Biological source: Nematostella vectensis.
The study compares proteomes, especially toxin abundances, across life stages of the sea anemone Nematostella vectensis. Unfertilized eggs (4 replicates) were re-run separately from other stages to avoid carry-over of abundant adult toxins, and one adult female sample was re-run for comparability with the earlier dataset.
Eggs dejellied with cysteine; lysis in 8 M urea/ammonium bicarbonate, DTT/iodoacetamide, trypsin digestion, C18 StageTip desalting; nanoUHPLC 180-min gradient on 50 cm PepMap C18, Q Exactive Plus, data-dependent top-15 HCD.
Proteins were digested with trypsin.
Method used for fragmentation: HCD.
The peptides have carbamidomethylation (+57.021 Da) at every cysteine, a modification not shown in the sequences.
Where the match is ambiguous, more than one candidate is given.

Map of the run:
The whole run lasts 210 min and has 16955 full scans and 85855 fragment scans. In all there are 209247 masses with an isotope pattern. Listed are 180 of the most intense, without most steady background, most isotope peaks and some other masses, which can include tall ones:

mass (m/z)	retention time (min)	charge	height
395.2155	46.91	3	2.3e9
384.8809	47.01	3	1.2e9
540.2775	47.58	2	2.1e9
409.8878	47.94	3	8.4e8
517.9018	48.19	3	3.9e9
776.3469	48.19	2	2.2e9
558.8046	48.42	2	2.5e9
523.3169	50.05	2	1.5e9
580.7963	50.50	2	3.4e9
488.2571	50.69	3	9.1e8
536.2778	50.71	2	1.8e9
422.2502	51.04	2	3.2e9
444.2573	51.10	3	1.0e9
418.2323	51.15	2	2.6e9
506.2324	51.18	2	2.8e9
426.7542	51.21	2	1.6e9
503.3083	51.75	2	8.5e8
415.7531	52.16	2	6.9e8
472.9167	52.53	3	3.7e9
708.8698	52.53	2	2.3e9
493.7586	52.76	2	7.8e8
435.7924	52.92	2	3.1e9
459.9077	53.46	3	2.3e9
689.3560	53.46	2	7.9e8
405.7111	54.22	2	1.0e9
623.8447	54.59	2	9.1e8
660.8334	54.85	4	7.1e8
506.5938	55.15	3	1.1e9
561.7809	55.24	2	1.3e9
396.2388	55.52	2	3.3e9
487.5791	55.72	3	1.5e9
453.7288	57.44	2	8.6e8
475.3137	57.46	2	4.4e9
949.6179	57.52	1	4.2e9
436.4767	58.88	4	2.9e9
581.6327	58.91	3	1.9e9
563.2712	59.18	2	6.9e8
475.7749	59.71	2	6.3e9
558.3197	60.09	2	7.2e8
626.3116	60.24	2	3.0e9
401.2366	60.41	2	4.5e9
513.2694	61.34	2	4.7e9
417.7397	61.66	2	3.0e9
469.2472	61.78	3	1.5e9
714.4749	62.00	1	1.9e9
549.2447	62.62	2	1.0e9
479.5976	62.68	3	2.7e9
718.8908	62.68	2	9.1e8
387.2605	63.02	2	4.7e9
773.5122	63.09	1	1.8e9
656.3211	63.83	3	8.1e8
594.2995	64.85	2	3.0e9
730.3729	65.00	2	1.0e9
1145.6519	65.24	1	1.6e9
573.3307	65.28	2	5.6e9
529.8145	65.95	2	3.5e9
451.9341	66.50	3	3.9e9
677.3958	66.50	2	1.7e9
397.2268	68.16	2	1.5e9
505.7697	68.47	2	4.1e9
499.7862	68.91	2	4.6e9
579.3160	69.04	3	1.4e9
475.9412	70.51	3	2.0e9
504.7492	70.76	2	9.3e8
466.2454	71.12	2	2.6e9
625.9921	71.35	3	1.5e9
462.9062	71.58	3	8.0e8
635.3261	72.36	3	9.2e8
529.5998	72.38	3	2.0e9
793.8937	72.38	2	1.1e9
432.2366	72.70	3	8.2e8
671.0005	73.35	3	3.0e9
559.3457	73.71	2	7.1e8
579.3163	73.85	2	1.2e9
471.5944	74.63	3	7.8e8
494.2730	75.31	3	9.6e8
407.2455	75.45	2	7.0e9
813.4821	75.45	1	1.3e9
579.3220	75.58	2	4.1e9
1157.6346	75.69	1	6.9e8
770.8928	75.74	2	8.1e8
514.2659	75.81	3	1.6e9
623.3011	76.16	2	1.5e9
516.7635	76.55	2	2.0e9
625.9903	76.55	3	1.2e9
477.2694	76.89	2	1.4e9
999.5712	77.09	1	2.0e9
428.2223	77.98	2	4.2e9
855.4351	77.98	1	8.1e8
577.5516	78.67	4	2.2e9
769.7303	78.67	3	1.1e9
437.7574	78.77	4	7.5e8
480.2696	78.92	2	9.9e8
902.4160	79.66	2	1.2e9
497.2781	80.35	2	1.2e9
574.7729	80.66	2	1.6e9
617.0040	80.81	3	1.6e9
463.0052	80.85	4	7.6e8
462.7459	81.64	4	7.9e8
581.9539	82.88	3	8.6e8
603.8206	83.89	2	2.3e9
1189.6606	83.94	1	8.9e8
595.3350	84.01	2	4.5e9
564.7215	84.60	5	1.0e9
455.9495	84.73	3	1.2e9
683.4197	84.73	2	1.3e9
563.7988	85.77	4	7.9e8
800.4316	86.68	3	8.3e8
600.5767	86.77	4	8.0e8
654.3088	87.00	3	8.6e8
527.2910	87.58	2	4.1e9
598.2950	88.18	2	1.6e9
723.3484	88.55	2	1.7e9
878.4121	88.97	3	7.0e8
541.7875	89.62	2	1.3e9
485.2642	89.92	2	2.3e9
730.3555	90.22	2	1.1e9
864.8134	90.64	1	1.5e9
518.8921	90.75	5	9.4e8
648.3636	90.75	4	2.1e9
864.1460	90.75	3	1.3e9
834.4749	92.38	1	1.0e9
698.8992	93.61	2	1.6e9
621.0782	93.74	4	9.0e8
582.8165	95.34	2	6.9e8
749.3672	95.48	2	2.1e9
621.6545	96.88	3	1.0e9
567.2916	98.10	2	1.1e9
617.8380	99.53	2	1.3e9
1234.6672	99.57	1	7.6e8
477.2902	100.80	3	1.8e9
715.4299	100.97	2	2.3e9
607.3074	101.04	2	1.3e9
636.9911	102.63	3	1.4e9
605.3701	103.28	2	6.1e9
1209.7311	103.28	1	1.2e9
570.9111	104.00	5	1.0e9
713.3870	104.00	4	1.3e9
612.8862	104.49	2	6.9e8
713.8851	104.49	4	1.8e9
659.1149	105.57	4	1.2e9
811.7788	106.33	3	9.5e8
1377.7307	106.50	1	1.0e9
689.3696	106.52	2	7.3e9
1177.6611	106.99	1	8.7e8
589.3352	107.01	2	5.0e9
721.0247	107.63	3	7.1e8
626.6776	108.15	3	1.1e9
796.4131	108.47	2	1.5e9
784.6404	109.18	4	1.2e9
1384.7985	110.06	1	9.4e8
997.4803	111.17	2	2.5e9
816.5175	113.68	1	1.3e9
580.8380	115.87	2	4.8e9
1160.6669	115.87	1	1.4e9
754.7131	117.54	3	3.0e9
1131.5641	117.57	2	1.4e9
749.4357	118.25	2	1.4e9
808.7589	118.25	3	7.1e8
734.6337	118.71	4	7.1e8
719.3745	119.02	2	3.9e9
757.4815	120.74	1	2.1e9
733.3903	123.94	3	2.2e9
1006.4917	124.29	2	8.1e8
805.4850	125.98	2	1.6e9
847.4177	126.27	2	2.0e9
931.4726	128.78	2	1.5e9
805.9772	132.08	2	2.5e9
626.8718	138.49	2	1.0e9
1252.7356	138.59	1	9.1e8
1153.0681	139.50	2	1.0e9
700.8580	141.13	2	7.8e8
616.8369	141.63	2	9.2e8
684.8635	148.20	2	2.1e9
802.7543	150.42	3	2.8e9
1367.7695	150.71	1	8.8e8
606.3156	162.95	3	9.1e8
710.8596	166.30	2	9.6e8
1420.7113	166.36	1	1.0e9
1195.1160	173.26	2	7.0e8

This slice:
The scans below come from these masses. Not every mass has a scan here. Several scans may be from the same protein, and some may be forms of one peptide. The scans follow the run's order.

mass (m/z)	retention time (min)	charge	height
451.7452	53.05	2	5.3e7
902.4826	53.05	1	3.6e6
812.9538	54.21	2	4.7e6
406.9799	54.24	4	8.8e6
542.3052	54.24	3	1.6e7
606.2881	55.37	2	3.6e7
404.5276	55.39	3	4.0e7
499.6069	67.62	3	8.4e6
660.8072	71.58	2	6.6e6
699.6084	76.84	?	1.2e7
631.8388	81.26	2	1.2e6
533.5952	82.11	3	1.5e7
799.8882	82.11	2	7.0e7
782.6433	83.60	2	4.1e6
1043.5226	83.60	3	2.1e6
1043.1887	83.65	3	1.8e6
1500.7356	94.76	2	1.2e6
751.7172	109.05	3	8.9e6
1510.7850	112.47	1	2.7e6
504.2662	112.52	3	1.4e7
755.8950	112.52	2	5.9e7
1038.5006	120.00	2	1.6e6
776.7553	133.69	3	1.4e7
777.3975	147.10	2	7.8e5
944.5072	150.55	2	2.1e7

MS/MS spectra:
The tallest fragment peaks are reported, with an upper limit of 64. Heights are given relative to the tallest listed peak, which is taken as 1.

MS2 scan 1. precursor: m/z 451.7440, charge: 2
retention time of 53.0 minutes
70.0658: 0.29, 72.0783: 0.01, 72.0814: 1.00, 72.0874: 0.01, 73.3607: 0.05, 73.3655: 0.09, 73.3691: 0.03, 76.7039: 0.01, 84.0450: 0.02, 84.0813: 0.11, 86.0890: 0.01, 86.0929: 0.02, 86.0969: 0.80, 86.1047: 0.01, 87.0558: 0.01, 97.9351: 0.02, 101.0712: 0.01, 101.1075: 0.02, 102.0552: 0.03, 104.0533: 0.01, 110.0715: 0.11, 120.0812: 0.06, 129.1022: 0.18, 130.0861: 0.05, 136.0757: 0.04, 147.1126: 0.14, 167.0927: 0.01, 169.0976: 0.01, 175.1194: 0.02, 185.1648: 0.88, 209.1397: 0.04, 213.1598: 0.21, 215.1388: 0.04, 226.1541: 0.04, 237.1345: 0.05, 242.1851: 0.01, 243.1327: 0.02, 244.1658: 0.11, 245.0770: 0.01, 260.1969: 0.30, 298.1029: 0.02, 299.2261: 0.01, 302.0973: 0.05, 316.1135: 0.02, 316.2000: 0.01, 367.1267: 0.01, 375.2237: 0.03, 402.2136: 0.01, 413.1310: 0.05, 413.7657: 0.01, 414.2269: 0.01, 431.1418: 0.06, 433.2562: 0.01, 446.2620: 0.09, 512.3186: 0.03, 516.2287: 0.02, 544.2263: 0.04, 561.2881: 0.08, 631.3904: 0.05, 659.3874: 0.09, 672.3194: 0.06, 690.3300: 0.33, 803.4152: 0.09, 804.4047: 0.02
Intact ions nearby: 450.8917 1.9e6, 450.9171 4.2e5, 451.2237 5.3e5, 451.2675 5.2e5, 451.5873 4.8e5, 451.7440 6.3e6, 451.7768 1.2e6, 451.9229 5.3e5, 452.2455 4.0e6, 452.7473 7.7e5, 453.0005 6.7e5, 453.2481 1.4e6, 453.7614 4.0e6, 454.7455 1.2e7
Fragment annotation:
- y1+ +K, 147.1126
- y2+ +L, 260.1969
- y3+ +D, 375.2237
- y4+ +A, 446.2620
- y5+ +D, 561.2881
- y6+ +E, 690.3300
- y7+ +L, 803.4152
- y7++, 402.2136
- b2+ +VL, 213.1598
- y1-H2O+, 129.1022
- y1-NH3+, 130.0861
- y2-H2O+, 242.1851
- y6-H2O+, 672.3194
- a2+, 185.1648
- internal-LE-CO, 215.1388
- internal-LE, 243.1327
- internal-ED, 245.0770
- internal-EDA-H2O, 298.1029
- internal-DAD, 302.0973
- internal-EDA, 316.1135
- internal-EDAD, 431.1418
- V immonium, 72.0814
- E-H2O immonium, 84.0450
- K-NH3 immonium, 84.0813
- L/I immonium, 86.0969
- K immonium, 101.1075
- E immonium, 102.0552
Top candidate: VLEDADLK, 99%
From: Endoplasmic reticulum chaperone BIP (NEMVEDRAFT_v1g216823, A7SSL5)

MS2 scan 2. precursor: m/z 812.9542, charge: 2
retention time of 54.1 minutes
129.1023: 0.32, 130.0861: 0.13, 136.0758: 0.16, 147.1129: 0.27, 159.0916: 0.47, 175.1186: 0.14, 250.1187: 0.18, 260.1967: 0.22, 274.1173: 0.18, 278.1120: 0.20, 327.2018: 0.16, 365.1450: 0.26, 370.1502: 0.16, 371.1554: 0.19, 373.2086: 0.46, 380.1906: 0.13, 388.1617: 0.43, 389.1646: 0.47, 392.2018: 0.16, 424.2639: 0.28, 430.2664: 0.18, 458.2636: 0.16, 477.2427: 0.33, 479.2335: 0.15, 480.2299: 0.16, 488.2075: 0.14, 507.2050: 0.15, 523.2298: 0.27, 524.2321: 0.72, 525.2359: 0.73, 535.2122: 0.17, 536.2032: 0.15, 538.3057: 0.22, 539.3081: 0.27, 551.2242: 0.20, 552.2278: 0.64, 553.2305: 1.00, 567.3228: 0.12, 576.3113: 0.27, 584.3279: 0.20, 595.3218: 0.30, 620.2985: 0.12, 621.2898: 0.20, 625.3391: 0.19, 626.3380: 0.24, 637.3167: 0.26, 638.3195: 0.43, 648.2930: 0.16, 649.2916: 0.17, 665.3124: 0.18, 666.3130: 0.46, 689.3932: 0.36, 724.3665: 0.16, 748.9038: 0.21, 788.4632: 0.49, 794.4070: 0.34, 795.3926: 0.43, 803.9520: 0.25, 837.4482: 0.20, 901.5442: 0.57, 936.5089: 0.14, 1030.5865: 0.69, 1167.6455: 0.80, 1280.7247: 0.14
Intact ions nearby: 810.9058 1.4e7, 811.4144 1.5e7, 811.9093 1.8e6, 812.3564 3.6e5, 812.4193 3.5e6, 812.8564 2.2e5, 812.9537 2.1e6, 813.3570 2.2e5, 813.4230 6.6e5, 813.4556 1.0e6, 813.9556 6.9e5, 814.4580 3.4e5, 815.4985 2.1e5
Fragment annotation:
- y1+ +R, 175.1186
- y5+, 477.2427
- y6+ +V, 576.3113
- y7+ +L, 689.3932
- y8+ +V, 788.4632
- y9+ +I, 901.5442
- y10+ +E, 1030.5865
- y11+ +H, 1167.6455
- y11++, 584.3279
- y12+ +I, 1280.7247
- y14++ +SE, 748.9038
- b4+, 458.2636
- b5+ +H, 595.3218
- b6+ +E, 724.3665
- b7+ +I, 837.4482
- b8+ +V, 936.5089
- a4+, 430.2664
- a5+, 567.3228
- parent-H2O++, 803.9520
- internal-LVGG, 327.2018
- internal-EIH, 380.1906
Top candidate: KSEIHEIVLVGGSTR, 99%
From: Endoplasmic reticulum chaperone BIP (NEMVEDRAFT_v1g216823, A7SSL5)

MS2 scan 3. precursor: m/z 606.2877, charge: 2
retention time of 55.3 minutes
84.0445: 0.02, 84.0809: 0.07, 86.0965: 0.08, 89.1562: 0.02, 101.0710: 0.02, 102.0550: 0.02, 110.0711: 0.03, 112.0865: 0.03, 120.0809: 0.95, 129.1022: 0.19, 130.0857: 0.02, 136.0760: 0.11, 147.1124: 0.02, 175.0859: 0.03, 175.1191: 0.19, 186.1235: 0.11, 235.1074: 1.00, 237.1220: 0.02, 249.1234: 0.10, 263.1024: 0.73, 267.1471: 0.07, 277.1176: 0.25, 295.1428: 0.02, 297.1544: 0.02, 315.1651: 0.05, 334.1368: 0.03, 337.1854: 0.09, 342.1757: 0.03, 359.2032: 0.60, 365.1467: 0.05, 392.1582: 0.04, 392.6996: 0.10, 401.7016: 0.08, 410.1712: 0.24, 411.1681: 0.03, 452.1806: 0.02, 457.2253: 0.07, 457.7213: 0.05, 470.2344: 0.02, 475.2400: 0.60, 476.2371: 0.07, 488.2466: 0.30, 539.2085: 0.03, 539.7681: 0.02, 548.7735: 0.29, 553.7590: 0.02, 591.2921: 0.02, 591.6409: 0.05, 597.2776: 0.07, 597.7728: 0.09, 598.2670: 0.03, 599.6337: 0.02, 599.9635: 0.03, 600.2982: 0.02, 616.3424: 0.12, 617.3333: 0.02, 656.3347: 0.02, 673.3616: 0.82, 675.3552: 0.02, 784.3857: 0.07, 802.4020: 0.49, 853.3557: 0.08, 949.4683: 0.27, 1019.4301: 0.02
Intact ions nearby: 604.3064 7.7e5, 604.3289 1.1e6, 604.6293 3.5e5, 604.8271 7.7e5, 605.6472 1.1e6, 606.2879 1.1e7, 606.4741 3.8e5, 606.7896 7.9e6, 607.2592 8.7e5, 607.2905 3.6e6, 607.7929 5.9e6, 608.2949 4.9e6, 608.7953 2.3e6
Fragment annotation:
- y1+ +R, 175.1191
- y3+ +PS, 359.2032
- y4+ +E, 488.2466
- y5+ +K, 616.3424
- y6+ +G, 673.3616
- y6++, 337.1854
- y7+ +E, 802.4020
- y7++, 401.7016
- y8+ +F, 949.4683
- y8++, 475.2400
- y9++ +F, 548.7735
- b2+ +DF, 263.1024
- b3+ +F, 410.1712
- b4+ +E, 539.2085
- y3-NH3+, 342.1757
- y4-H2O+, 470.2344
- y6-NH3+, 656.3347
- y7-H2O+, 784.3857
- y7-H2O++, 392.6996
- y9-H2O++, 539.7681
- b3-H2O+, 392.1582
- b9-H2O+, 1019.4301
- a2+, 235.1074
- parent-H2O++, 597.2776
- parent-NH3++, 597.7728
- internal-GK, 186.1235
- internal-FE-CO, 249.1234
- internal-FF-CO, 267.1471
- internal-FE, 277.1176
- internal-FF, 295.1428
- internal-EGK-H2O, 297.1544
- internal-EGK, 315.1651
- internal-FEG, 334.1368
- E-H2O immonium, 84.0445
- K-NH3 immonium, 84.0809
- E immonium, 102.0550
- R-NH3 immonium, 112.0865
- F immonium, 120.0809
Top candidate: DFFEGKEPSR, 99%
From: Endoplasmic reticulum chaperone BIP (NEMVEDRAFT_v1g216823, A7SSL5)

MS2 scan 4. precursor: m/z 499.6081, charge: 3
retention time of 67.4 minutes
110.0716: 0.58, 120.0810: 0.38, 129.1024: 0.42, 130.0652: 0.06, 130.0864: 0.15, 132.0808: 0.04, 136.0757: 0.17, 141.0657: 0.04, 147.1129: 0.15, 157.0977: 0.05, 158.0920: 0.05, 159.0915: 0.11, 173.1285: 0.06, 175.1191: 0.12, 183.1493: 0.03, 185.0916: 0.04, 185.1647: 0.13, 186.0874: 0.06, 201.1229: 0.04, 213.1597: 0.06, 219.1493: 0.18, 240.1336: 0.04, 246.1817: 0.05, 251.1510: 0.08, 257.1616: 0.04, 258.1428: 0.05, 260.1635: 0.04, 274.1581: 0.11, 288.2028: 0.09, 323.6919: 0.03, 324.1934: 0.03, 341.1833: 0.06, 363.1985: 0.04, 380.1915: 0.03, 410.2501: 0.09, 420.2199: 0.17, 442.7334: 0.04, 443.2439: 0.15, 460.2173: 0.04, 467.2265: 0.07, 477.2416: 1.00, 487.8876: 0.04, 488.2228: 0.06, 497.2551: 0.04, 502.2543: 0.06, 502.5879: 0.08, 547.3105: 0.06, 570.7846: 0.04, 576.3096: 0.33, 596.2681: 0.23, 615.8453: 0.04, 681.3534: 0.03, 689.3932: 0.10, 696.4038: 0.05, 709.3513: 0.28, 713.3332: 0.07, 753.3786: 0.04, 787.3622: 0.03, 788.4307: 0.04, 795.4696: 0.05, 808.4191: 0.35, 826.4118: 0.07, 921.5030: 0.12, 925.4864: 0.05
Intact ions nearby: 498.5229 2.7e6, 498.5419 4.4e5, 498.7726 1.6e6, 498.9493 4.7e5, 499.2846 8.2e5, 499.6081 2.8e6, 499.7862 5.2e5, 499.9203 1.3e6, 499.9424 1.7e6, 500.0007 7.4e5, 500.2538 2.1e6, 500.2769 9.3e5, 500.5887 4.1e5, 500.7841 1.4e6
Relative to scan 2, the neutral mass is about 128.09 Da lighter. Recurring here: that scan's y1+, y5+, y6+ and y7+. Moved by the same mass: that scan's b5+ to 467.2265 (b4+ here), b6+ to 596.2681 (b5+ here), b7+ to 709.3513 (b6+ here), b8+ to 808.4191 (b7+ here).
Fragment annotation:
- y1+ +R, 175.1191
- y3+ +ST, 363.1985
- y4+ +G, 420.2199
- y5+ +G, 477.2416
- y6+ +V, 576.3096
- y7+ +L, 689.3932
- b4+, 467.2265
- b5+ +E, 596.2681
- b6+ +I, 709.3513
- b7+ +V, 808.4191
- b8+ +L, 921.5030
- y1-NH3+, 158.0920
- y5-NH3+, 460.2173
- a6+, 681.3534
- internal-VG-CO, 129.1024
- internal-VG, 157.0977
- internal-IV-CO, 185.1647
- internal-IV, 213.1597
- internal-IH, 251.1510
- internal-EIH, 380.1915
- H immonium, 110.0716
Top candidate: SEIHEIVLVGGSTR, 99%
From: Endoplasmic reticulum chaperone BIP (NEMVEDRAFT_v1g216823, A7SSL5)

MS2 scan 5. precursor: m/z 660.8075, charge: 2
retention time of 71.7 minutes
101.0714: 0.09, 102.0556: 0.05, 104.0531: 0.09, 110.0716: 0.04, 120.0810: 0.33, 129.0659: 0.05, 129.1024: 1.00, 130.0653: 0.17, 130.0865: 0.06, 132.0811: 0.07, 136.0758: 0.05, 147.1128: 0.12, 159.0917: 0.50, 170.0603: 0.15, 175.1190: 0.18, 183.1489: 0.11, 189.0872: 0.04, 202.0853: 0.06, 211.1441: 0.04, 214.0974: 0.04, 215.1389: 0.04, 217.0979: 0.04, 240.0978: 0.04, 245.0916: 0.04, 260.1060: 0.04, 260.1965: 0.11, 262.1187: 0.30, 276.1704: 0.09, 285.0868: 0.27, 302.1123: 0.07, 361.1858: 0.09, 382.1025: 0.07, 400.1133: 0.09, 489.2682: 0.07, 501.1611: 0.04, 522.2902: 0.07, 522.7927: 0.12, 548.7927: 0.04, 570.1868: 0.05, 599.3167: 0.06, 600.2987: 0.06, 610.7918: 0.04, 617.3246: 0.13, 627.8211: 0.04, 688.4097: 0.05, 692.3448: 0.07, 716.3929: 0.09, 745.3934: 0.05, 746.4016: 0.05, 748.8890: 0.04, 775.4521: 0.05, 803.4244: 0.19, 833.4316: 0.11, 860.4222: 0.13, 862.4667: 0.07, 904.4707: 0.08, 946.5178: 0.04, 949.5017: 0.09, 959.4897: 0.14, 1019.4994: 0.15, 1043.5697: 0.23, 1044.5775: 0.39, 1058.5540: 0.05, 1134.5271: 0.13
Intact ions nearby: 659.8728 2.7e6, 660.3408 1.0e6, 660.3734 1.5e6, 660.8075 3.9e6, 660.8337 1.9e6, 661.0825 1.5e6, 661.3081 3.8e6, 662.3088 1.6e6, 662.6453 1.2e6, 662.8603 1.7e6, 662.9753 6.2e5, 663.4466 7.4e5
Fragment annotation:
- y1+ +K, 147.1128
- y2+ +L, 260.1965
- y4+ +ND, 489.2682
- y5+ +Q, 617.3246
- y6+ +V, 716.3929
- y7+ +S, 803.4244
- y8+ +T, 904.4707
- y9+ +D, 1019.4994
- y10+ +D, 1134.5271
- b2+ +WD, 302.1123
- y1-H2O+, 129.1024
- y1-NH3+, 130.0865
- y5-H2O+, 599.3167
- y5-NH3+, 600.2987
- Q immonium, 101.0714
- W immonium, 159.0917
Top candidate: WDDTSVQNDLK, 99%
From: Endoplasmic reticulum chaperone BIP (NEMVEDRAFT_v1g216823, A7SSL5)

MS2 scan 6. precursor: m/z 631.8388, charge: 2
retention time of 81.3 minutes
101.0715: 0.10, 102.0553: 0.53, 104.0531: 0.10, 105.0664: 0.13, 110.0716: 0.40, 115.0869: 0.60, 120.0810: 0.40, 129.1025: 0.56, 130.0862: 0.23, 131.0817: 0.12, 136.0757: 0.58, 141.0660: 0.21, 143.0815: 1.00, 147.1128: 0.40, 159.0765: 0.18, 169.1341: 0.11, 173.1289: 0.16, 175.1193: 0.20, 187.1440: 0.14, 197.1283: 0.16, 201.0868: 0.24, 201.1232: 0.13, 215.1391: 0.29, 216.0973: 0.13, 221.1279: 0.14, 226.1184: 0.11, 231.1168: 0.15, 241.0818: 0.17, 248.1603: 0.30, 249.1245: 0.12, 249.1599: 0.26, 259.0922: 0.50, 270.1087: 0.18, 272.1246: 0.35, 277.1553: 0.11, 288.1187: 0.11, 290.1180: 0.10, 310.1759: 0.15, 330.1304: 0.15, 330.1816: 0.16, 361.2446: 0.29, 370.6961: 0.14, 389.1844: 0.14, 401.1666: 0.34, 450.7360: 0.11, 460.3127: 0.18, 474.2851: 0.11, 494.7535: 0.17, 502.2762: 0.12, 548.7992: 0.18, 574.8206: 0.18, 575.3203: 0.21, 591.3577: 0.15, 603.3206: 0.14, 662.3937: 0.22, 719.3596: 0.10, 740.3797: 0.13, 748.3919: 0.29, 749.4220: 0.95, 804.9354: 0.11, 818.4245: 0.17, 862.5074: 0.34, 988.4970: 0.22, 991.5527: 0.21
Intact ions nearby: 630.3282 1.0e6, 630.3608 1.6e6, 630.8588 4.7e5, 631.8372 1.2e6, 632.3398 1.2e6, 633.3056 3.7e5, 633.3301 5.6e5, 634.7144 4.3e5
Fragment annotation:
- y1+ +K, 147.1128
- y2+ +T, 248.1603
- y3+ +L, 361.2446
- y4+ +V, 460.3127
- y5+ +M, 591.3577
- y6+ +A, 662.3937
- y7+ +S, 749.4220
- y8+ +I, 862.5074
- y9+ +E, 991.5527
- b2+ +AA, 143.0815
- b3+ +E, 272.1246
- b4+ +E, 401.1666
- y1-H2O+, 129.1025
- y1-NH3+, 130.0862
- a2+, 115.0869
- internal-SAM, 290.1180
- internal-AEE, 330.1304
- internal-SAMV, 389.1844
- E immonium, 102.0553
- M immonium, 104.0531
Top candidate: AAEEISAMVLTK, 99%
From: Endoplasmic reticulum chaperone BIP (NEMVEDRAFT_v1g216823, A7SSL5)

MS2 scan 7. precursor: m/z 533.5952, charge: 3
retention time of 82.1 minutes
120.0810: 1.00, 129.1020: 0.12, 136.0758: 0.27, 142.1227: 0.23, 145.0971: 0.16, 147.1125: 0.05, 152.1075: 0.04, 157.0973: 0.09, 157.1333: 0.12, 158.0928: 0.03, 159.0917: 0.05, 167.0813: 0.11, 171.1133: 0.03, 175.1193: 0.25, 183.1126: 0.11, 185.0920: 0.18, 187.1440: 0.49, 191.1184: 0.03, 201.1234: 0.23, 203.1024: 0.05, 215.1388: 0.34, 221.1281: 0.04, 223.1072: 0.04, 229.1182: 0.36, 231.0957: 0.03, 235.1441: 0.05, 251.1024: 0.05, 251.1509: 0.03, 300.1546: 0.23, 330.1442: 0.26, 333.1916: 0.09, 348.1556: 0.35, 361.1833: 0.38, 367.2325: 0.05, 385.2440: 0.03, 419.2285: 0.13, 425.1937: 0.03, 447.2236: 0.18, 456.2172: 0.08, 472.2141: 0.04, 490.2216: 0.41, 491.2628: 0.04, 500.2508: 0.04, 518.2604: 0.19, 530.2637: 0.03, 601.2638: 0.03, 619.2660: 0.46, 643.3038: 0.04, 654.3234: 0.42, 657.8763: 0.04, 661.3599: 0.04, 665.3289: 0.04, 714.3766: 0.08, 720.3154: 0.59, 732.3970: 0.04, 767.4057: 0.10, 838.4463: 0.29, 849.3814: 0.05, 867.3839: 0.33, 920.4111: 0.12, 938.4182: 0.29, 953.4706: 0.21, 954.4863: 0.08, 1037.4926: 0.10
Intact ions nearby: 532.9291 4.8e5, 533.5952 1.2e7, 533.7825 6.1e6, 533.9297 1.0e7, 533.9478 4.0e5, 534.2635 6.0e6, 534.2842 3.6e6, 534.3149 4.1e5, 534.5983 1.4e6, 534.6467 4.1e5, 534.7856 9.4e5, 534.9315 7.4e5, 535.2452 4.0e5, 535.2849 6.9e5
Fragment annotation:
- y1+ +R, 175.1193
- y3+ +GE, 361.1833
- y4+ +E, 490.2216
- y5+ +E, 619.2660
- y6+ +T, 720.3154
- y7+ +F, 867.3839
- y8+ +A, 938.4182
- y9+ +V, 1037.4926
- b2+ +IT, 215.1388
- b6+, 661.3599
- b7+ +A, 732.3970
- y1-NH3+, 158.0928
- y4-H2O+, 472.2141
- y5-H2O+, 601.2638
- y7-H2O+, 849.3814
- y7-H2O++, 425.1937
- y8-H2O+, 920.4111
- b7-H2O+, 714.3766
- a2+, 187.1440
- internal-PS-CO, 157.0973
- internal-PS-H2O, 167.0813
- internal-VA, 171.1133
- internal-PS, 185.0920
- internal-TE-CO, 203.1024
- internal-SY-CO, 223.1072
- internal-TE, 231.0957
- internal-SY, 251.1024
- internal-PSY-H2O, 330.1442
- internal-PSY, 348.1556
- internal-VAFT, 419.2285
- internal-PSYV, 447.2236
- internal-PSYVA, 518.2604
- internal-PSYVAF, 665.3289
- F immonium, 120.0810
- Y immonium, 136.0758
Top candidate: ITPSYVAFTEEGER, 99%
From: Endoplasmic reticulum chaperone BIP (NEMVEDRAFT_v1g216823, A7SSL5)
Likely also present: LDAIYGTWK (2+), giving y1+ 147.1125, b2+ 229.1182, b3+ 300.1546, y2+ 333.1916, y4+ 491.2628, y5+ 654.3234, y6+ 767.4057, y7+ 838.4463, y8+ 953.4706

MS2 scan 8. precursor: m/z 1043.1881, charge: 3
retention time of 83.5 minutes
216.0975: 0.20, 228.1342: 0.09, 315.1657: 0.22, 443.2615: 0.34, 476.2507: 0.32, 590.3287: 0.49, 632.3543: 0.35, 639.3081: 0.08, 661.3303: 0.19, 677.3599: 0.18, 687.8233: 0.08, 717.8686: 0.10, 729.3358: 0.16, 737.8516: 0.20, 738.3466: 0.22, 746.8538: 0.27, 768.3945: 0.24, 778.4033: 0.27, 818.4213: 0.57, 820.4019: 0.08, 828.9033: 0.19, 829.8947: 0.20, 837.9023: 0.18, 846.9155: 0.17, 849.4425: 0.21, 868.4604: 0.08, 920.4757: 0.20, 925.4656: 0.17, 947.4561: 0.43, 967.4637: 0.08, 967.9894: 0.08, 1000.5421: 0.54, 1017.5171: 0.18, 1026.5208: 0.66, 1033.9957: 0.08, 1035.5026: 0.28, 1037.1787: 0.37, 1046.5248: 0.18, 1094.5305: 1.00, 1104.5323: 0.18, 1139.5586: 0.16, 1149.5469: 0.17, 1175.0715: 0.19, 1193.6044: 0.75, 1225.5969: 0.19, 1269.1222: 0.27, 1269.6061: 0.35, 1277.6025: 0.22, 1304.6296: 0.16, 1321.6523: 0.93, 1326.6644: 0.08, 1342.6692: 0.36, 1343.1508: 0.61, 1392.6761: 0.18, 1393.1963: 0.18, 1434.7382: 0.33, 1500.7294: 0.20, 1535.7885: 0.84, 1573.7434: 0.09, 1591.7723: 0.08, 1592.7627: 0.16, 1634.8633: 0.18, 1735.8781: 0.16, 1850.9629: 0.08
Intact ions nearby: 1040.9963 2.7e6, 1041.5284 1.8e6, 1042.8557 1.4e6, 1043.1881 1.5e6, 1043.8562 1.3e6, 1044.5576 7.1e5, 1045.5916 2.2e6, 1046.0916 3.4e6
Fragment annotation:
- y4+, 476.2507
- y5+ +R, 632.3543
- y7+ +GE, 818.4213
- y8+ +E, 947.4561
- y9+ +F, 1094.5305
- y10+ +V, 1193.6044
- y11+ +Q, 1321.6523
- y11++, 661.3303
- y12+ +I, 1434.7382
- y12++, 717.8686
- y13+ +T, 1535.7885
- y13++, 768.3945
- y14+ +V, 1634.8633
- y15+ +T, 1735.8781
- y15++, 868.4604
- y16++ +N, 925.4656
- y18++ +NQ, 1046.5248
- y20++ +AD, 1139.5586
- y21++ +A, 1175.0715
- y22++ +T, 1225.5969
- y23++ +S, 1269.1222
- y24++ +F, 1342.6692
- b4+, 443.2615
- b5+ +F, 590.3287
- b6+ +S, 677.3599
- b7+ +T, 778.4033
- b8+ +A, 849.4425
- b9+ +A, 920.4757
- b10+ +D, 1035.5026
- b11+ +N, 1149.5469
- b12+ +Q, 1277.6025
- b12++, 639.3081
- b14++ +NT, 746.8538
- b15+ +V, 1591.7723
- b16++ +T, 846.9155
- y11-NH3+, 1304.6296
- b10-H2O+, 1017.5171
- b13-NH3++, 687.8233
- b14-H2O++, 737.8516
- b14-NH3++, 738.3466
- b15-H2O+, 1573.7434
- b16-H2O++, 837.9023
- parent-NH3+++, 1037.1787
- internal-SQ, 216.0975
- internal-QV, 228.1342
- internal-SQV, 315.1657
- b15+ 13C, 1592.7627
Top candidate: KSQVFSTAADNQNTVTIQVFEGERPMTK via the M+1 peak, 99%
From: Endoplasmic reticulum chaperone BIP (NEMVEDRAFT_v1g216823, A7SSL5)

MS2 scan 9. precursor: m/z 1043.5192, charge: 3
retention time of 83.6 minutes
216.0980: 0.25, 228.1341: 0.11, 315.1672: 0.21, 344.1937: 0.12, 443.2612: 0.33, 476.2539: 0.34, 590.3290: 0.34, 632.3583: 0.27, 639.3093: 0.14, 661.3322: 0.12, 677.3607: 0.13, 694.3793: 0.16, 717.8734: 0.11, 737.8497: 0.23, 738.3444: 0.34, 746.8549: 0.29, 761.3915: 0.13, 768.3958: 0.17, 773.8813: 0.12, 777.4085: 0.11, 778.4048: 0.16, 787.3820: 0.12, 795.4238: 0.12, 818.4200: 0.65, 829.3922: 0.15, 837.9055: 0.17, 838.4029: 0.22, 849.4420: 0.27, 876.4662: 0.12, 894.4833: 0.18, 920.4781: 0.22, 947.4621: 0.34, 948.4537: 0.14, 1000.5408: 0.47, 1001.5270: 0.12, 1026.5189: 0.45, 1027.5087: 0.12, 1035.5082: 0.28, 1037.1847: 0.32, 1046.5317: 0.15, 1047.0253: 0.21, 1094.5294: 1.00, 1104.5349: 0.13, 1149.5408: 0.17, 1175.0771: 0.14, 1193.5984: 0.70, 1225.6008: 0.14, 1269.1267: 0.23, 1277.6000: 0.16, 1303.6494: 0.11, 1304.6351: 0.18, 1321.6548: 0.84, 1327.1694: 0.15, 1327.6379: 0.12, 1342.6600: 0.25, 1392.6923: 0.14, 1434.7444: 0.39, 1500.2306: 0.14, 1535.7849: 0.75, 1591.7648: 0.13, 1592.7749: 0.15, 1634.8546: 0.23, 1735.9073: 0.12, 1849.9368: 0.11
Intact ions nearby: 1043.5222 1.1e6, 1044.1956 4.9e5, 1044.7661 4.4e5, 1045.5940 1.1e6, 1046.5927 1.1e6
Fragment annotation:
- y4+, 476.2539
- y5+ +R, 632.3583
- y6+ +E, 761.3915
- y7+ +G, 818.4200
- y8+ +E, 947.4621
- y9+ +F, 1094.5294
- y10+ +V, 1193.5984
- y11+ +Q, 1321.6548
- y11++, 661.3322
- y12+ +I, 1434.7444
- y12++, 717.8734
- y13+ +T, 1535.7849
- y13++, 768.3958
- y14+ +V, 1634.8546
- y15+ +T, 1735.9073
- y16+ +N, 1849.9368
- y18++ +NQ, 1046.5317
- y21++ +AAD, 1175.0771
- y22++ +T, 1225.6008
- y23++ +S, 1269.1267
- y24++ +F, 1342.6600
- b3+ +KSQ, 344.1937
- b4+ +V, 443.2612
- b5+ +F, 590.3290
- b6+ +S, 677.3607
- b7+ +T, 778.4048
- b8+ +A, 849.4420
- b9+ +A, 920.4781
- b10+ +D, 1035.5082
- b11+ +N, 1149.5408
- b12+ +Q, 1277.6000
- b12++, 639.3093
- b14++ +NT, 746.8549
- b15+ +V, 1591.7648
- y11-H2O+, 1303.6494
- y11-NH3+, 1304.6351
- b14-H2O++, 737.8497
- b14-NH3++, 738.3444
- b15-H2O++, 787.3820
- b16-H2O++, 837.9055
- b16-NH3++, 838.4029
- parent-NH3+++, 1037.1847
- internal-SQ, 216.0980
- internal-QV, 228.1341
- internal-SQV, 315.1672
- y18++ 13C, 1047.0253
- b15+ 13C, 1592.7749
Top candidate: KSQVFSTAADNQNTVTIQVFEGERPMTK via the M+2 peak, 99%
From: Endoplasmic reticulum chaperone BIP (NEMVEDRAFT_v1g216823, A7SSL5)

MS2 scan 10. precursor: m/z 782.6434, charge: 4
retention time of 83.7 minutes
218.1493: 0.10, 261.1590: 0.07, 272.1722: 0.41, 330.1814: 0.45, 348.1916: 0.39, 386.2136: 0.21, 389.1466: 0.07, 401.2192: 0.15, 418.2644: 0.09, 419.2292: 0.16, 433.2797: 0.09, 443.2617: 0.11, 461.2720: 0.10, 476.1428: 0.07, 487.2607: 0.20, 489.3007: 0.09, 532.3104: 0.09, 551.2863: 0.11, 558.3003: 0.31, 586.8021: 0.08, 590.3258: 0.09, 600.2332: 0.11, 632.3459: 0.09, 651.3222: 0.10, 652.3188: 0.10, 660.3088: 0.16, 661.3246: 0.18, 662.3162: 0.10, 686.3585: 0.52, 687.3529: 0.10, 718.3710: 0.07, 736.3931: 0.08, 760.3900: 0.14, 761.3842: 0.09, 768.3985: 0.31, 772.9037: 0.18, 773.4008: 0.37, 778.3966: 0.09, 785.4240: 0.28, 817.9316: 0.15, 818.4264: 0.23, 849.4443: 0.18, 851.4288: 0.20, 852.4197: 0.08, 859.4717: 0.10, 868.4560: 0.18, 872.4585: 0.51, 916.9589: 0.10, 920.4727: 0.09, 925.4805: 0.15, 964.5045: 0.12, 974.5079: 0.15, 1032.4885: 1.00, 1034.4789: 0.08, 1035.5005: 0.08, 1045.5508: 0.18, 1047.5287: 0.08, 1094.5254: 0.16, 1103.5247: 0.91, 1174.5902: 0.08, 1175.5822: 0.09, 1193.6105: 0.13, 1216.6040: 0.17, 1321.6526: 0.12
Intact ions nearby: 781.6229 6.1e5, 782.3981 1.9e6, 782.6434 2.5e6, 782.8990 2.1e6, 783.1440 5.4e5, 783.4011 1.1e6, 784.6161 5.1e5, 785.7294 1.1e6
Fragment annotation:
- y5+, 632.3459
- y6+ +E, 761.3842
- y7+ +G, 818.4264
- y9+ +FE, 1094.5254
- y10+ +V, 1193.6105
- y11+ +Q, 1321.6526
- y11++, 661.3246
- y13++ +TI, 768.3985
- y14++ +V, 817.9316
- y15++ +T, 868.4560
- y16++ +N, 925.4805
- b4+, 443.2617
- b5+ +F, 590.3258
- b7+ +ST, 778.3966
- b8+ +A, 849.4443
- b9+ +A, 920.4727
- b10+ +D, 1035.5005
- y10-H2O+, 1175.5822
- y11-H2O++, 652.3188
- y16-NH3++, 916.9589
- y22-H2O++, 1216.6040
- b6-H2O++, 330.1814
- b7-H2O+, 760.3900
- b22-H2O++, 1174.5902
Top candidate: KSQVFSTAADNQNTVTIQVFEGERPMTK via the M+1 peak, 95%
From: Endoplasmic reticulum chaperone BIP (NEMVEDRAFT_v1g216823, A7SSL5)

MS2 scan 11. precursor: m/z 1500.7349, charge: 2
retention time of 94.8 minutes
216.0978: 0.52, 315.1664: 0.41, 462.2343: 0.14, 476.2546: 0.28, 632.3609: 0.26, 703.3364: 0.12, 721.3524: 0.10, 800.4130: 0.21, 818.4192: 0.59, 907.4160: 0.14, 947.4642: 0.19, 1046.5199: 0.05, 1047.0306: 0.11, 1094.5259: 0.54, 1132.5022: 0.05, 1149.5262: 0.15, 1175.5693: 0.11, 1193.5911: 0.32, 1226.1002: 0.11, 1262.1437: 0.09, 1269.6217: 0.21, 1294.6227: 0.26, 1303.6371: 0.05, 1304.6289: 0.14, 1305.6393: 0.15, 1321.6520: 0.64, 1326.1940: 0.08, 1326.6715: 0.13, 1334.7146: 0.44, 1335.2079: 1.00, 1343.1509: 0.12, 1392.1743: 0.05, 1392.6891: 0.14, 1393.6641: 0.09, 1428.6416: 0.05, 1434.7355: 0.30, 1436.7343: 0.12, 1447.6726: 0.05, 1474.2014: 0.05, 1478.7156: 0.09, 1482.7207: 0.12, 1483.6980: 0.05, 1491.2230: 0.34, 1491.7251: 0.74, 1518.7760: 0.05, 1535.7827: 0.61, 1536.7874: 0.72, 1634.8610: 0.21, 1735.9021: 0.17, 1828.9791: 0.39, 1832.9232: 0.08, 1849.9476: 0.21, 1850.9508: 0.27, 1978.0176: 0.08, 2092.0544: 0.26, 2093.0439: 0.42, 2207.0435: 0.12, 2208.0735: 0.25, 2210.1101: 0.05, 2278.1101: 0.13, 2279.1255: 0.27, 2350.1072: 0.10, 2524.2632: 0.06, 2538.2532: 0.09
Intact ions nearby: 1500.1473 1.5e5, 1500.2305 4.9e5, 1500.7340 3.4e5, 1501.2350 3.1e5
Fragment annotation:
- y4+, 476.2546
- y5+ +R, 632.3609
- y7+ +GE, 818.4192
- y8+ +E, 947.4642
- y9+ +F, 1094.5259
- y10+ +V, 1193.5911
- y11+ +Q, 1321.6520
- y12+ +I, 1434.7355
- y13+ +T, 1535.7827
- y14+ +V, 1634.8610
- y15+ +T, 1735.9021
- y16+ +N, 1849.9476
- y17+ +Q, 1978.0176
- y18+ +N[Deamidated], 2093.0439
- y18++, 1047.0306
- y19+ +D, 2208.0735
- y20+ +A, 2279.1255
- y21+ +A, 2350.1072
- y21++, 1175.5693
- y22++ +T, 1226.1002
- y23+ +S, 2538.2532
- y23++, 1269.6217
- y24++ +F, 1343.1509
- y25++ +V, 1392.6891
- b2+ +SQ, 216.0978
- b3+ +V, 315.1664
- b4+ +F, 462.2343
- b7+ +STA, 721.3524
- b9+ +AD, 907.4160
- y7-H2O+, 800.4130
- y11-H2O+, 1303.6371
- y11-NH3+, 1304.6289
- y13-NH3+, 1518.7760
- y16-NH3+, 1832.9232
- b7-H2O+, 703.3364
- b11-H2O+, 1132.5022
- parent-H2O++, 1491.2230
- parent-NH3++, 1491.7251
- y11-NH3+ 13C, 1305.6393
- y13+ 13C, 1536.7874
- y16+ 13C, 1850.9508
Top candidate: SQVFSTAADN[Deamidated]QNTVTIQVFEGERPMTK via the M+1 peak, 50%; alternatively SQVFSTAADNQN[Deamidated]TVTIQVFEGERPMTK via the M+1 peak, 25%; alternatively SQVFSTAADNQ[Deamidated]NTVTIQVFEGERPMTK via the M+1 peak, 10%
From: Endoplasmic reticulum chaperone BIP (NEMVEDRAFT_v1g216823, A7SSL5)

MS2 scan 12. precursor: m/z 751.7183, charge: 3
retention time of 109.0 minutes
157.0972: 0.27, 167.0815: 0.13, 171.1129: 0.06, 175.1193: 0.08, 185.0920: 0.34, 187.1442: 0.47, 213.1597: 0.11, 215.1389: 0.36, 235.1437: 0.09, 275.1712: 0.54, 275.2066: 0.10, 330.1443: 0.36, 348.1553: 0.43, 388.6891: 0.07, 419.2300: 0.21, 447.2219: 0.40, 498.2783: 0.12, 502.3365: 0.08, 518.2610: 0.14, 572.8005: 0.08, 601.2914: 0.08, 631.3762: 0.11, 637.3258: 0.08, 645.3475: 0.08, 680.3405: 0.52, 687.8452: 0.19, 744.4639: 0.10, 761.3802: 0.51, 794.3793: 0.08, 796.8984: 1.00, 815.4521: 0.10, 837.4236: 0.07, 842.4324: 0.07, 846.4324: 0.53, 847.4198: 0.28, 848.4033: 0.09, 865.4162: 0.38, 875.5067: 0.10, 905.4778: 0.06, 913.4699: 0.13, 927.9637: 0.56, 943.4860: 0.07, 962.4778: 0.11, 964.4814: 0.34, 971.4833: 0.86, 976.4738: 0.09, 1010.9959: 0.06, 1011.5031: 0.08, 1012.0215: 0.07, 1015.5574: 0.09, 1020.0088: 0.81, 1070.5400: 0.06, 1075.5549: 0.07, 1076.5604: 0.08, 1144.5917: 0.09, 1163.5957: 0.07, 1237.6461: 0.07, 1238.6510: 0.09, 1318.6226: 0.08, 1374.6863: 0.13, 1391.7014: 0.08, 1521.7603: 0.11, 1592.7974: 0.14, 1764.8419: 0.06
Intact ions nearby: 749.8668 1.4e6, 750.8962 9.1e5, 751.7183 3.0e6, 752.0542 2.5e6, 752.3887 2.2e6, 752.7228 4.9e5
Relative to scan 7, this peptide measures about 654.37 Da heavier. The peaks in common include that scan's b2+. Moved by the same mass: that scan's y3+ to 1015.5574 (y10+ here), y4+ to 1144.5917 (y11+ here), y6+ to 1374.6863 (y13+ here), y7+ to 1521.7603 (y14+ here), y8+ to 1592.7974 (y15+ here).
Fragment annotation:
- y3+ +GAK, 275.1712
- y5+ +GD, 447.2219
- y10+, 1015.5574
- y11+ +E, 1144.5917
- y11++, 572.8005
- y12++ +E, 637.3258
- y13+ +T, 1374.6863
- y13++, 687.8452
- y14+ +F, 1521.7603
- y14++, 761.3802
- y15+ +A, 1592.7974
- y15++, 796.8984
- y16++ +V, 846.4324
- y17++ +Y, 927.9637
- y18++ +S, 971.4833
- y19++ +P, 1020.0088
- y19+++, 680.3405
- y20++ +T, 1070.5400
- b2+ +IT, 215.1389
- b15++, 847.4198
- y16-H2O++, 837.4236
- y18-H2O++, 962.4778
- y19-H2O++, 1010.9959
- y19-NH3++, 1011.5031
- a2+, 187.1442
- internal-PS-CO, 157.0972
- internal-PS-H2O, 167.0815
- internal-VA, 171.1129
- internal-PS, 185.0920
- internal-PSY-H2O, 330.1443
- internal-PSY, 348.1553
- internal-VAFT, 419.2300
- internal-PSYVA, 518.2610
Top candidate: ITPSYVAFTEEGERLIGDGAK, 99%
From: Endoplasmic reticulum chaperone BIP (NEMVEDRAFT_v1g216823, A7SSL5)

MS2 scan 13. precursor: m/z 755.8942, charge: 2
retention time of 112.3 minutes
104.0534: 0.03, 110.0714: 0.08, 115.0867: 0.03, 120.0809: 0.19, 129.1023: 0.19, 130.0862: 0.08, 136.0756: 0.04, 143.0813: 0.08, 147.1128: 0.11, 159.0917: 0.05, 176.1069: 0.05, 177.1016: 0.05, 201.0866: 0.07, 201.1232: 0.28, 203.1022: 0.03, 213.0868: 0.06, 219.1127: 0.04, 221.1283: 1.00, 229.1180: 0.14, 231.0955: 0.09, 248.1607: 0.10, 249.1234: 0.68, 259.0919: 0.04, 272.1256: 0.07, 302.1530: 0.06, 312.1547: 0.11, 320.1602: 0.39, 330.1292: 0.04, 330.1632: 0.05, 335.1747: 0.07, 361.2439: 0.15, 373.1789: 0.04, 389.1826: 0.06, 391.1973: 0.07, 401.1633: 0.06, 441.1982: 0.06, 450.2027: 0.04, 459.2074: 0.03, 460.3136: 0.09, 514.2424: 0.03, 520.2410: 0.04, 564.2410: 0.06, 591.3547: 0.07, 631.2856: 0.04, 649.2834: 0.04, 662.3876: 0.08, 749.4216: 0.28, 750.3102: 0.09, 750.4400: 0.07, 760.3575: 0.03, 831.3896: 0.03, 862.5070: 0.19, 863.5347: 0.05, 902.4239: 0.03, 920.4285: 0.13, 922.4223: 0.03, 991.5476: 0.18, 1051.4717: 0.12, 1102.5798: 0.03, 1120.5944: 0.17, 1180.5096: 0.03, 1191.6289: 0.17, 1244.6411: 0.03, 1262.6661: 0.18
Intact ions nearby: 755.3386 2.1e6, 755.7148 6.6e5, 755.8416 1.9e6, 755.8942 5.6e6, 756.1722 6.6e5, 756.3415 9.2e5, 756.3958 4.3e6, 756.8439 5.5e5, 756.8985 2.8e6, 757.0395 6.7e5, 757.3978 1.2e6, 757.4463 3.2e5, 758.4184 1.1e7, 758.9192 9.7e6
Compared with scan 6, the neutral mass is about 248.11 Da heavier. Shared peaks include scan 6's y2+, y3+, y4+, y5+, y6+, y7+, y8+ and y9+. Moved by the same mass: that scan's b2+ to 391.1973 (b4+ here), b3+ to 520.2410 (b5+ here), b4+ to 649.2834 (b6+ here).
Fragment annotation:
- y1+ +K, 147.1128
- y2+ +T, 248.1607
- y3+ +L, 361.2439
- y4+ +V, 460.3136
- y5+ +M, 591.3547
- y6+ +A, 662.3876
- y7+ +S, 749.4216
- y8+ +I, 862.5070
- y9+ +E, 991.5476
- y10+ +E, 1120.5944
- y11+ +A, 1191.6289
- y12+ +A, 1262.6661
- b2+ +TF, 249.1234
- b3+ +A, 320.1602
- b4+ +A, 391.1973
- b5+ +E, 520.2410
- b6+ +E, 649.2834
- b9+ +ISA, 920.4285
- b10+ +M, 1051.4717
- y1-H2O+, 129.1023
- y1-NH3+, 130.0862
- y10-H2O+, 1102.5798
- b3-H2O+, 302.1530
- b8-H2O+, 831.3896
- b9-H2O+, 902.4239
- a2+, 221.1283
- internal-AA-CO, 115.0867
- internal-AA, 143.0813
- internal-AE, 201.0866
- internal-IS, 201.1232
- internal-FA, 219.1127
- internal-EE-CO, 231.0955
- internal-EE, 259.0919
- internal-AAE, 272.1256
- internal-EIS-H2O, 312.1547
- internal-AEE, 330.1292
- internal-EIS, 330.1632
- internal-SAMV, 389.1826
- internal-AAEE, 401.1633
- internal-EEIS, 459.2074
- M immonium, 104.0534
- F immonium, 120.0809
Top candidate: TFAAEEISAMVLTK, 99%
From: Endoplasmic reticulum chaperone BIP (NEMVEDRAFT_v1g216823, A7SSL5)

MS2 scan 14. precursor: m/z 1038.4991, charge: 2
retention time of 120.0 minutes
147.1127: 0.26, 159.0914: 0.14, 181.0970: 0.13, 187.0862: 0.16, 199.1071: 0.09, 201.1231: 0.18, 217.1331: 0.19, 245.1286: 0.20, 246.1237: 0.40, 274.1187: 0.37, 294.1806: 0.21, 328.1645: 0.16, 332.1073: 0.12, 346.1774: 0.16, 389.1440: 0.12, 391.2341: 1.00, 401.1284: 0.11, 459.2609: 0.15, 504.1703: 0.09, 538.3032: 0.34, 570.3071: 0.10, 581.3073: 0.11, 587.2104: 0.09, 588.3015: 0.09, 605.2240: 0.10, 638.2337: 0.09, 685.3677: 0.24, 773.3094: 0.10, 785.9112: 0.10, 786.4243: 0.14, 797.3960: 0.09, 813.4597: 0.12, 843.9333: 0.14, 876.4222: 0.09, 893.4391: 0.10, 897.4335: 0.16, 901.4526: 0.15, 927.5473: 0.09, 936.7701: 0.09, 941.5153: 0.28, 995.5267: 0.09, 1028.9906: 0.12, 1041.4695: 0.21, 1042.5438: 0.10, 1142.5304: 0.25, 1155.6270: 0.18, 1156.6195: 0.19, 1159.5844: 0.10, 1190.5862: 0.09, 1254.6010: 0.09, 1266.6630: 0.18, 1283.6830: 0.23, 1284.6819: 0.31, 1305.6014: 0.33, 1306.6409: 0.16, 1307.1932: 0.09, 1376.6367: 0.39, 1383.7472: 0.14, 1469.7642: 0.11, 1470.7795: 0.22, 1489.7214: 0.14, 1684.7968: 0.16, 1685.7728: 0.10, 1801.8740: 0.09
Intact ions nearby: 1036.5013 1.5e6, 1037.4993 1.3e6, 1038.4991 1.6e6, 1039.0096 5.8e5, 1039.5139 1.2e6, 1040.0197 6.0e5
Fragment annotation:
- y1+ +K, 147.1127
- y2+ +F, 294.1806
- y3+ +P, 391.2341
- y4+ +F, 538.3032
- y5+ +F, 685.3677
- y6+ +K, 813.4597
- y9+ +NDL, 1155.6270
- y10+ +Q, 1283.6830
- y12+ +SV, 1469.7642
- y13++ +T, 785.9112
- b2+ +SW, 274.1187
- b3+ +D, 389.1440
- b4+ +D, 504.1703
- b5+ +T, 605.2240
- y10-NH3+, 1266.6630
- b5-H2O+, 587.2104
- b7-H2O+, 773.3094
- a2+, 246.1237
- parent-NH3++, 1028.9906
- internal-FP-CO, 217.1331
- internal-FP, 245.1286
- internal-DDT, 332.1073
- W immonium, 159.0914
- y10+ 13C, 1284.6819
- y12+ 13C, 1470.7795
Top candidate: SWDDTSVQNDLKFFPFK via the M+2 peak, 98%
From: Endoplasmic reticulum chaperone BIP (NEMVEDRAFT_v1g216823, A7SSL5)

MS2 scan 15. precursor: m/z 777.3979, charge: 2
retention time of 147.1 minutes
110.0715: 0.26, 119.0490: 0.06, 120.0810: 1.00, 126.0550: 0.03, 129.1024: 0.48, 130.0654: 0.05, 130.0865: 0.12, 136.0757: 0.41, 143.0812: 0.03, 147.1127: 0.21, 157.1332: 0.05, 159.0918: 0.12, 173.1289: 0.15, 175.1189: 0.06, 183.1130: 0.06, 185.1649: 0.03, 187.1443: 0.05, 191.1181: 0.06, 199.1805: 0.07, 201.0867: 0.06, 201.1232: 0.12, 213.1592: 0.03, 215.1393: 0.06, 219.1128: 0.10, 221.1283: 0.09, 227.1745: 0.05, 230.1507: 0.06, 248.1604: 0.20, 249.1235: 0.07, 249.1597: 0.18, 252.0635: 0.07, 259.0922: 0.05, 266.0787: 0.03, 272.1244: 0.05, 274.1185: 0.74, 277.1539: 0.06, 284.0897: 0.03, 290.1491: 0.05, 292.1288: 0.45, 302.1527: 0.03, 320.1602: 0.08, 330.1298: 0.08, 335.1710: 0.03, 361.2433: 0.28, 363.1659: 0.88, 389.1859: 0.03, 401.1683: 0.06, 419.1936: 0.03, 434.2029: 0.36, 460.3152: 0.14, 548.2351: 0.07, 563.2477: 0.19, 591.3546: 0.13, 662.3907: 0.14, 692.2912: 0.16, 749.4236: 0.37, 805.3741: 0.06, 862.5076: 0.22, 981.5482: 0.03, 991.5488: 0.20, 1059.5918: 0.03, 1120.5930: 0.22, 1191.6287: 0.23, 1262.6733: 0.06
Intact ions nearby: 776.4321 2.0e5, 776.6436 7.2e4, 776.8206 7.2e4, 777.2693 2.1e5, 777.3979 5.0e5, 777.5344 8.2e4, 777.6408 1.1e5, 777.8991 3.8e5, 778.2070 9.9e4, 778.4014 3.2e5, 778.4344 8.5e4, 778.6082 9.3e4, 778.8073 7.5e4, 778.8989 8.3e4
Compared with scan 13, this peptide measures about 43.01 Da heavier. Recurring here: that scan's y5+, y6+, y7+, y8+, y9+, y10+, y11+ and y12+. Moved by the same mass: scan 13's b2+ to 292.1288, b3+ to 363.1659, b4+ to 434.2029, b5+ to 563.2477, b6+ to 692.2912.
Fragment annotation:
- y1+ +K, 147.1127
- y2+ +T, 248.1604
- y3+ +L, 361.2433
- y4+ +V, 460.3152
- y5+ +M, 591.3546
- y6+ +A, 662.3907
- y7+ +S, 749.4236
- y8+ +I, 862.5076
- y9+ +E, 991.5488
- y10+ +E, 1120.5930
- y11+ +A, 1191.6287
- y12+ +A, 1262.6733
- b2+ +[Carbamyl]-TF, 292.1288
- b3+ +A, 363.1659
- b4+ +A, 434.2029
- b5+ +E, 563.2477
- b6+ +E, 692.2912
- b7+ +I, 805.3741
- y1-H2O+, 129.1024
- y1-NH3+, 130.0865
- y2-H2O+, 230.1507
- b2-H2O+, 274.1185
- a3+, 335.1710
- internal-AA, 143.0812
- internal-IS-CO, 173.1289
- internal-IS-H2O, 183.1130
- internal-VL-CO, 185.1649
- internal-LT-CO, 187.1443
- internal-FA-CO, 191.1181
- internal-AE, 201.0867
- internal-IS, 201.1232
- internal-VL, 213.1592
- internal-LT, 215.1393
- internal-FA, 219.1128
- internal-EE, 259.0922
- internal-AAE, 272.1244
- internal-FAA, 290.1491
- internal-AMV, 302.1527
- internal-AEE, 330.1298
- internal-SAMV, 389.1859
- internal-AAEE, 401.1683
- internal-FAAE, 419.1936
- F immonium, 120.0810
Top candidate: [Carbamyl]-TFAAEEISAMVLTK, 90%
From: Endoplasmic reticulum chaperone BIP (NEMVEDRAFT_v1g216823, A7SSL5)

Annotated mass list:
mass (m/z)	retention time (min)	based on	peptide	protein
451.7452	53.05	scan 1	VLEDADLK	Endoplasmic reticulum chaperone BIP (A7SSL5)
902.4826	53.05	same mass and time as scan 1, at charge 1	VLEDADLK	Endoplasmic reticulum chaperone BIP (A7SSL5)
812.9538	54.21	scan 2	KSEIHEIVLVGGSTR	Endoplasmic reticulum chaperone BIP (A7SSL5)
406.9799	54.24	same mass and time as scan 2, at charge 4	KSEIHEIVLVGGSTR	Endoplasmic reticulum chaperone BIP (A7SSL5)
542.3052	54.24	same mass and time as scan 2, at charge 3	KSEIHEIVLVGGSTR	Endoplasmic reticulum chaperone BIP (A7SSL5)
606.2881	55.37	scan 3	DFFEGKEPSR	Endoplasmic reticulum chaperone BIP (A7SSL5)
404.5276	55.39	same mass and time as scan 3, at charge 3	DFFEGKEPSR	Endoplasmic reticulum chaperone BIP (A7SSL5)
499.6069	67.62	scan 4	SEIHEIVLVGGSTR	Endoplasmic reticulum chaperone BIP (A7SSL5)
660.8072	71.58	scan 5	WDDTSVQNDLK	Endoplasmic reticulum chaperone BIP (A7SSL5)
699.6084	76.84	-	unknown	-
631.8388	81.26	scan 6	AAEEISAMVLTK	Endoplasmic reticulum chaperone BIP (A7SSL5)
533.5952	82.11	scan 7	ITPSYVAFTEEGER	Endoplasmic reticulum chaperone BIP (A7SSL5)
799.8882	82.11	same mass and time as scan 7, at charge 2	ITPSYVAFTEEGER	Endoplasmic reticulum chaperone BIP (A7SSL5)
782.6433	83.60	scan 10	KSQVFSTAADNQNTVTIQVFEGERPMTK via the M+1 peak	Endoplasmic reticulum chaperone BIP (A7SSL5)
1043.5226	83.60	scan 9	KSQVFSTAADNQNTVTIQVFEGERPMTK via the M+2 peak	Endoplasmic reticulum chaperone BIP (A7SSL5)
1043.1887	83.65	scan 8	KSQVFSTAADNQNTVTIQVFEGERPMTK via the M+1 peak	Endoplasmic reticulum chaperone BIP (A7SSL5)
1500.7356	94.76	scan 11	SQVFSTAADN[Deamidated]QNTVTIQVFEGERPMTK via the M+1 peak (uncertain)	Endoplasmic reticulum chaperone BIP (A7SSL5)
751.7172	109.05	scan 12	ITPSYVAFTEEGERLIGDGAK	Endoplasmic reticulum chaperone BIP (A7SSL5)
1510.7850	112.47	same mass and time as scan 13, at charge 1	TFAAEEISAMVLTK	Endoplasmic reticulum chaperone BIP (A7SSL5)
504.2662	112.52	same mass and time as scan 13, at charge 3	TFAAEEISAMVLTK	Endoplasmic reticulum chaperone BIP (A7SSL5)
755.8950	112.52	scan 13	TFAAEEISAMVLTK	Endoplasmic reticulum chaperone BIP (A7SSL5)
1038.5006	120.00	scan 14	SWDDTSVQNDLKFFPFK via the M+2 peak	Endoplasmic reticulum chaperone BIP (A7SSL5)
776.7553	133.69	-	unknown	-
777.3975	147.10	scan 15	[Carbamyl]-TFAAEEISAMVLTK	Endoplasmic reticulum chaperone BIP (A7SSL5)
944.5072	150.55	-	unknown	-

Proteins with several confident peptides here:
- Scans 1, 2, 3, 4, 5, 6, 7, 8, 9, 10, 11, 12, 13, 14 and 15: 12 peptides of Endoplasmic reticulum chaperone BIP (NEMVEDRAFT_v1g216823, A7SSL5). These scans cover residues 66-86, 107-123, 143-156, 349-371, 381-390 and 451-478 of its 669 residues.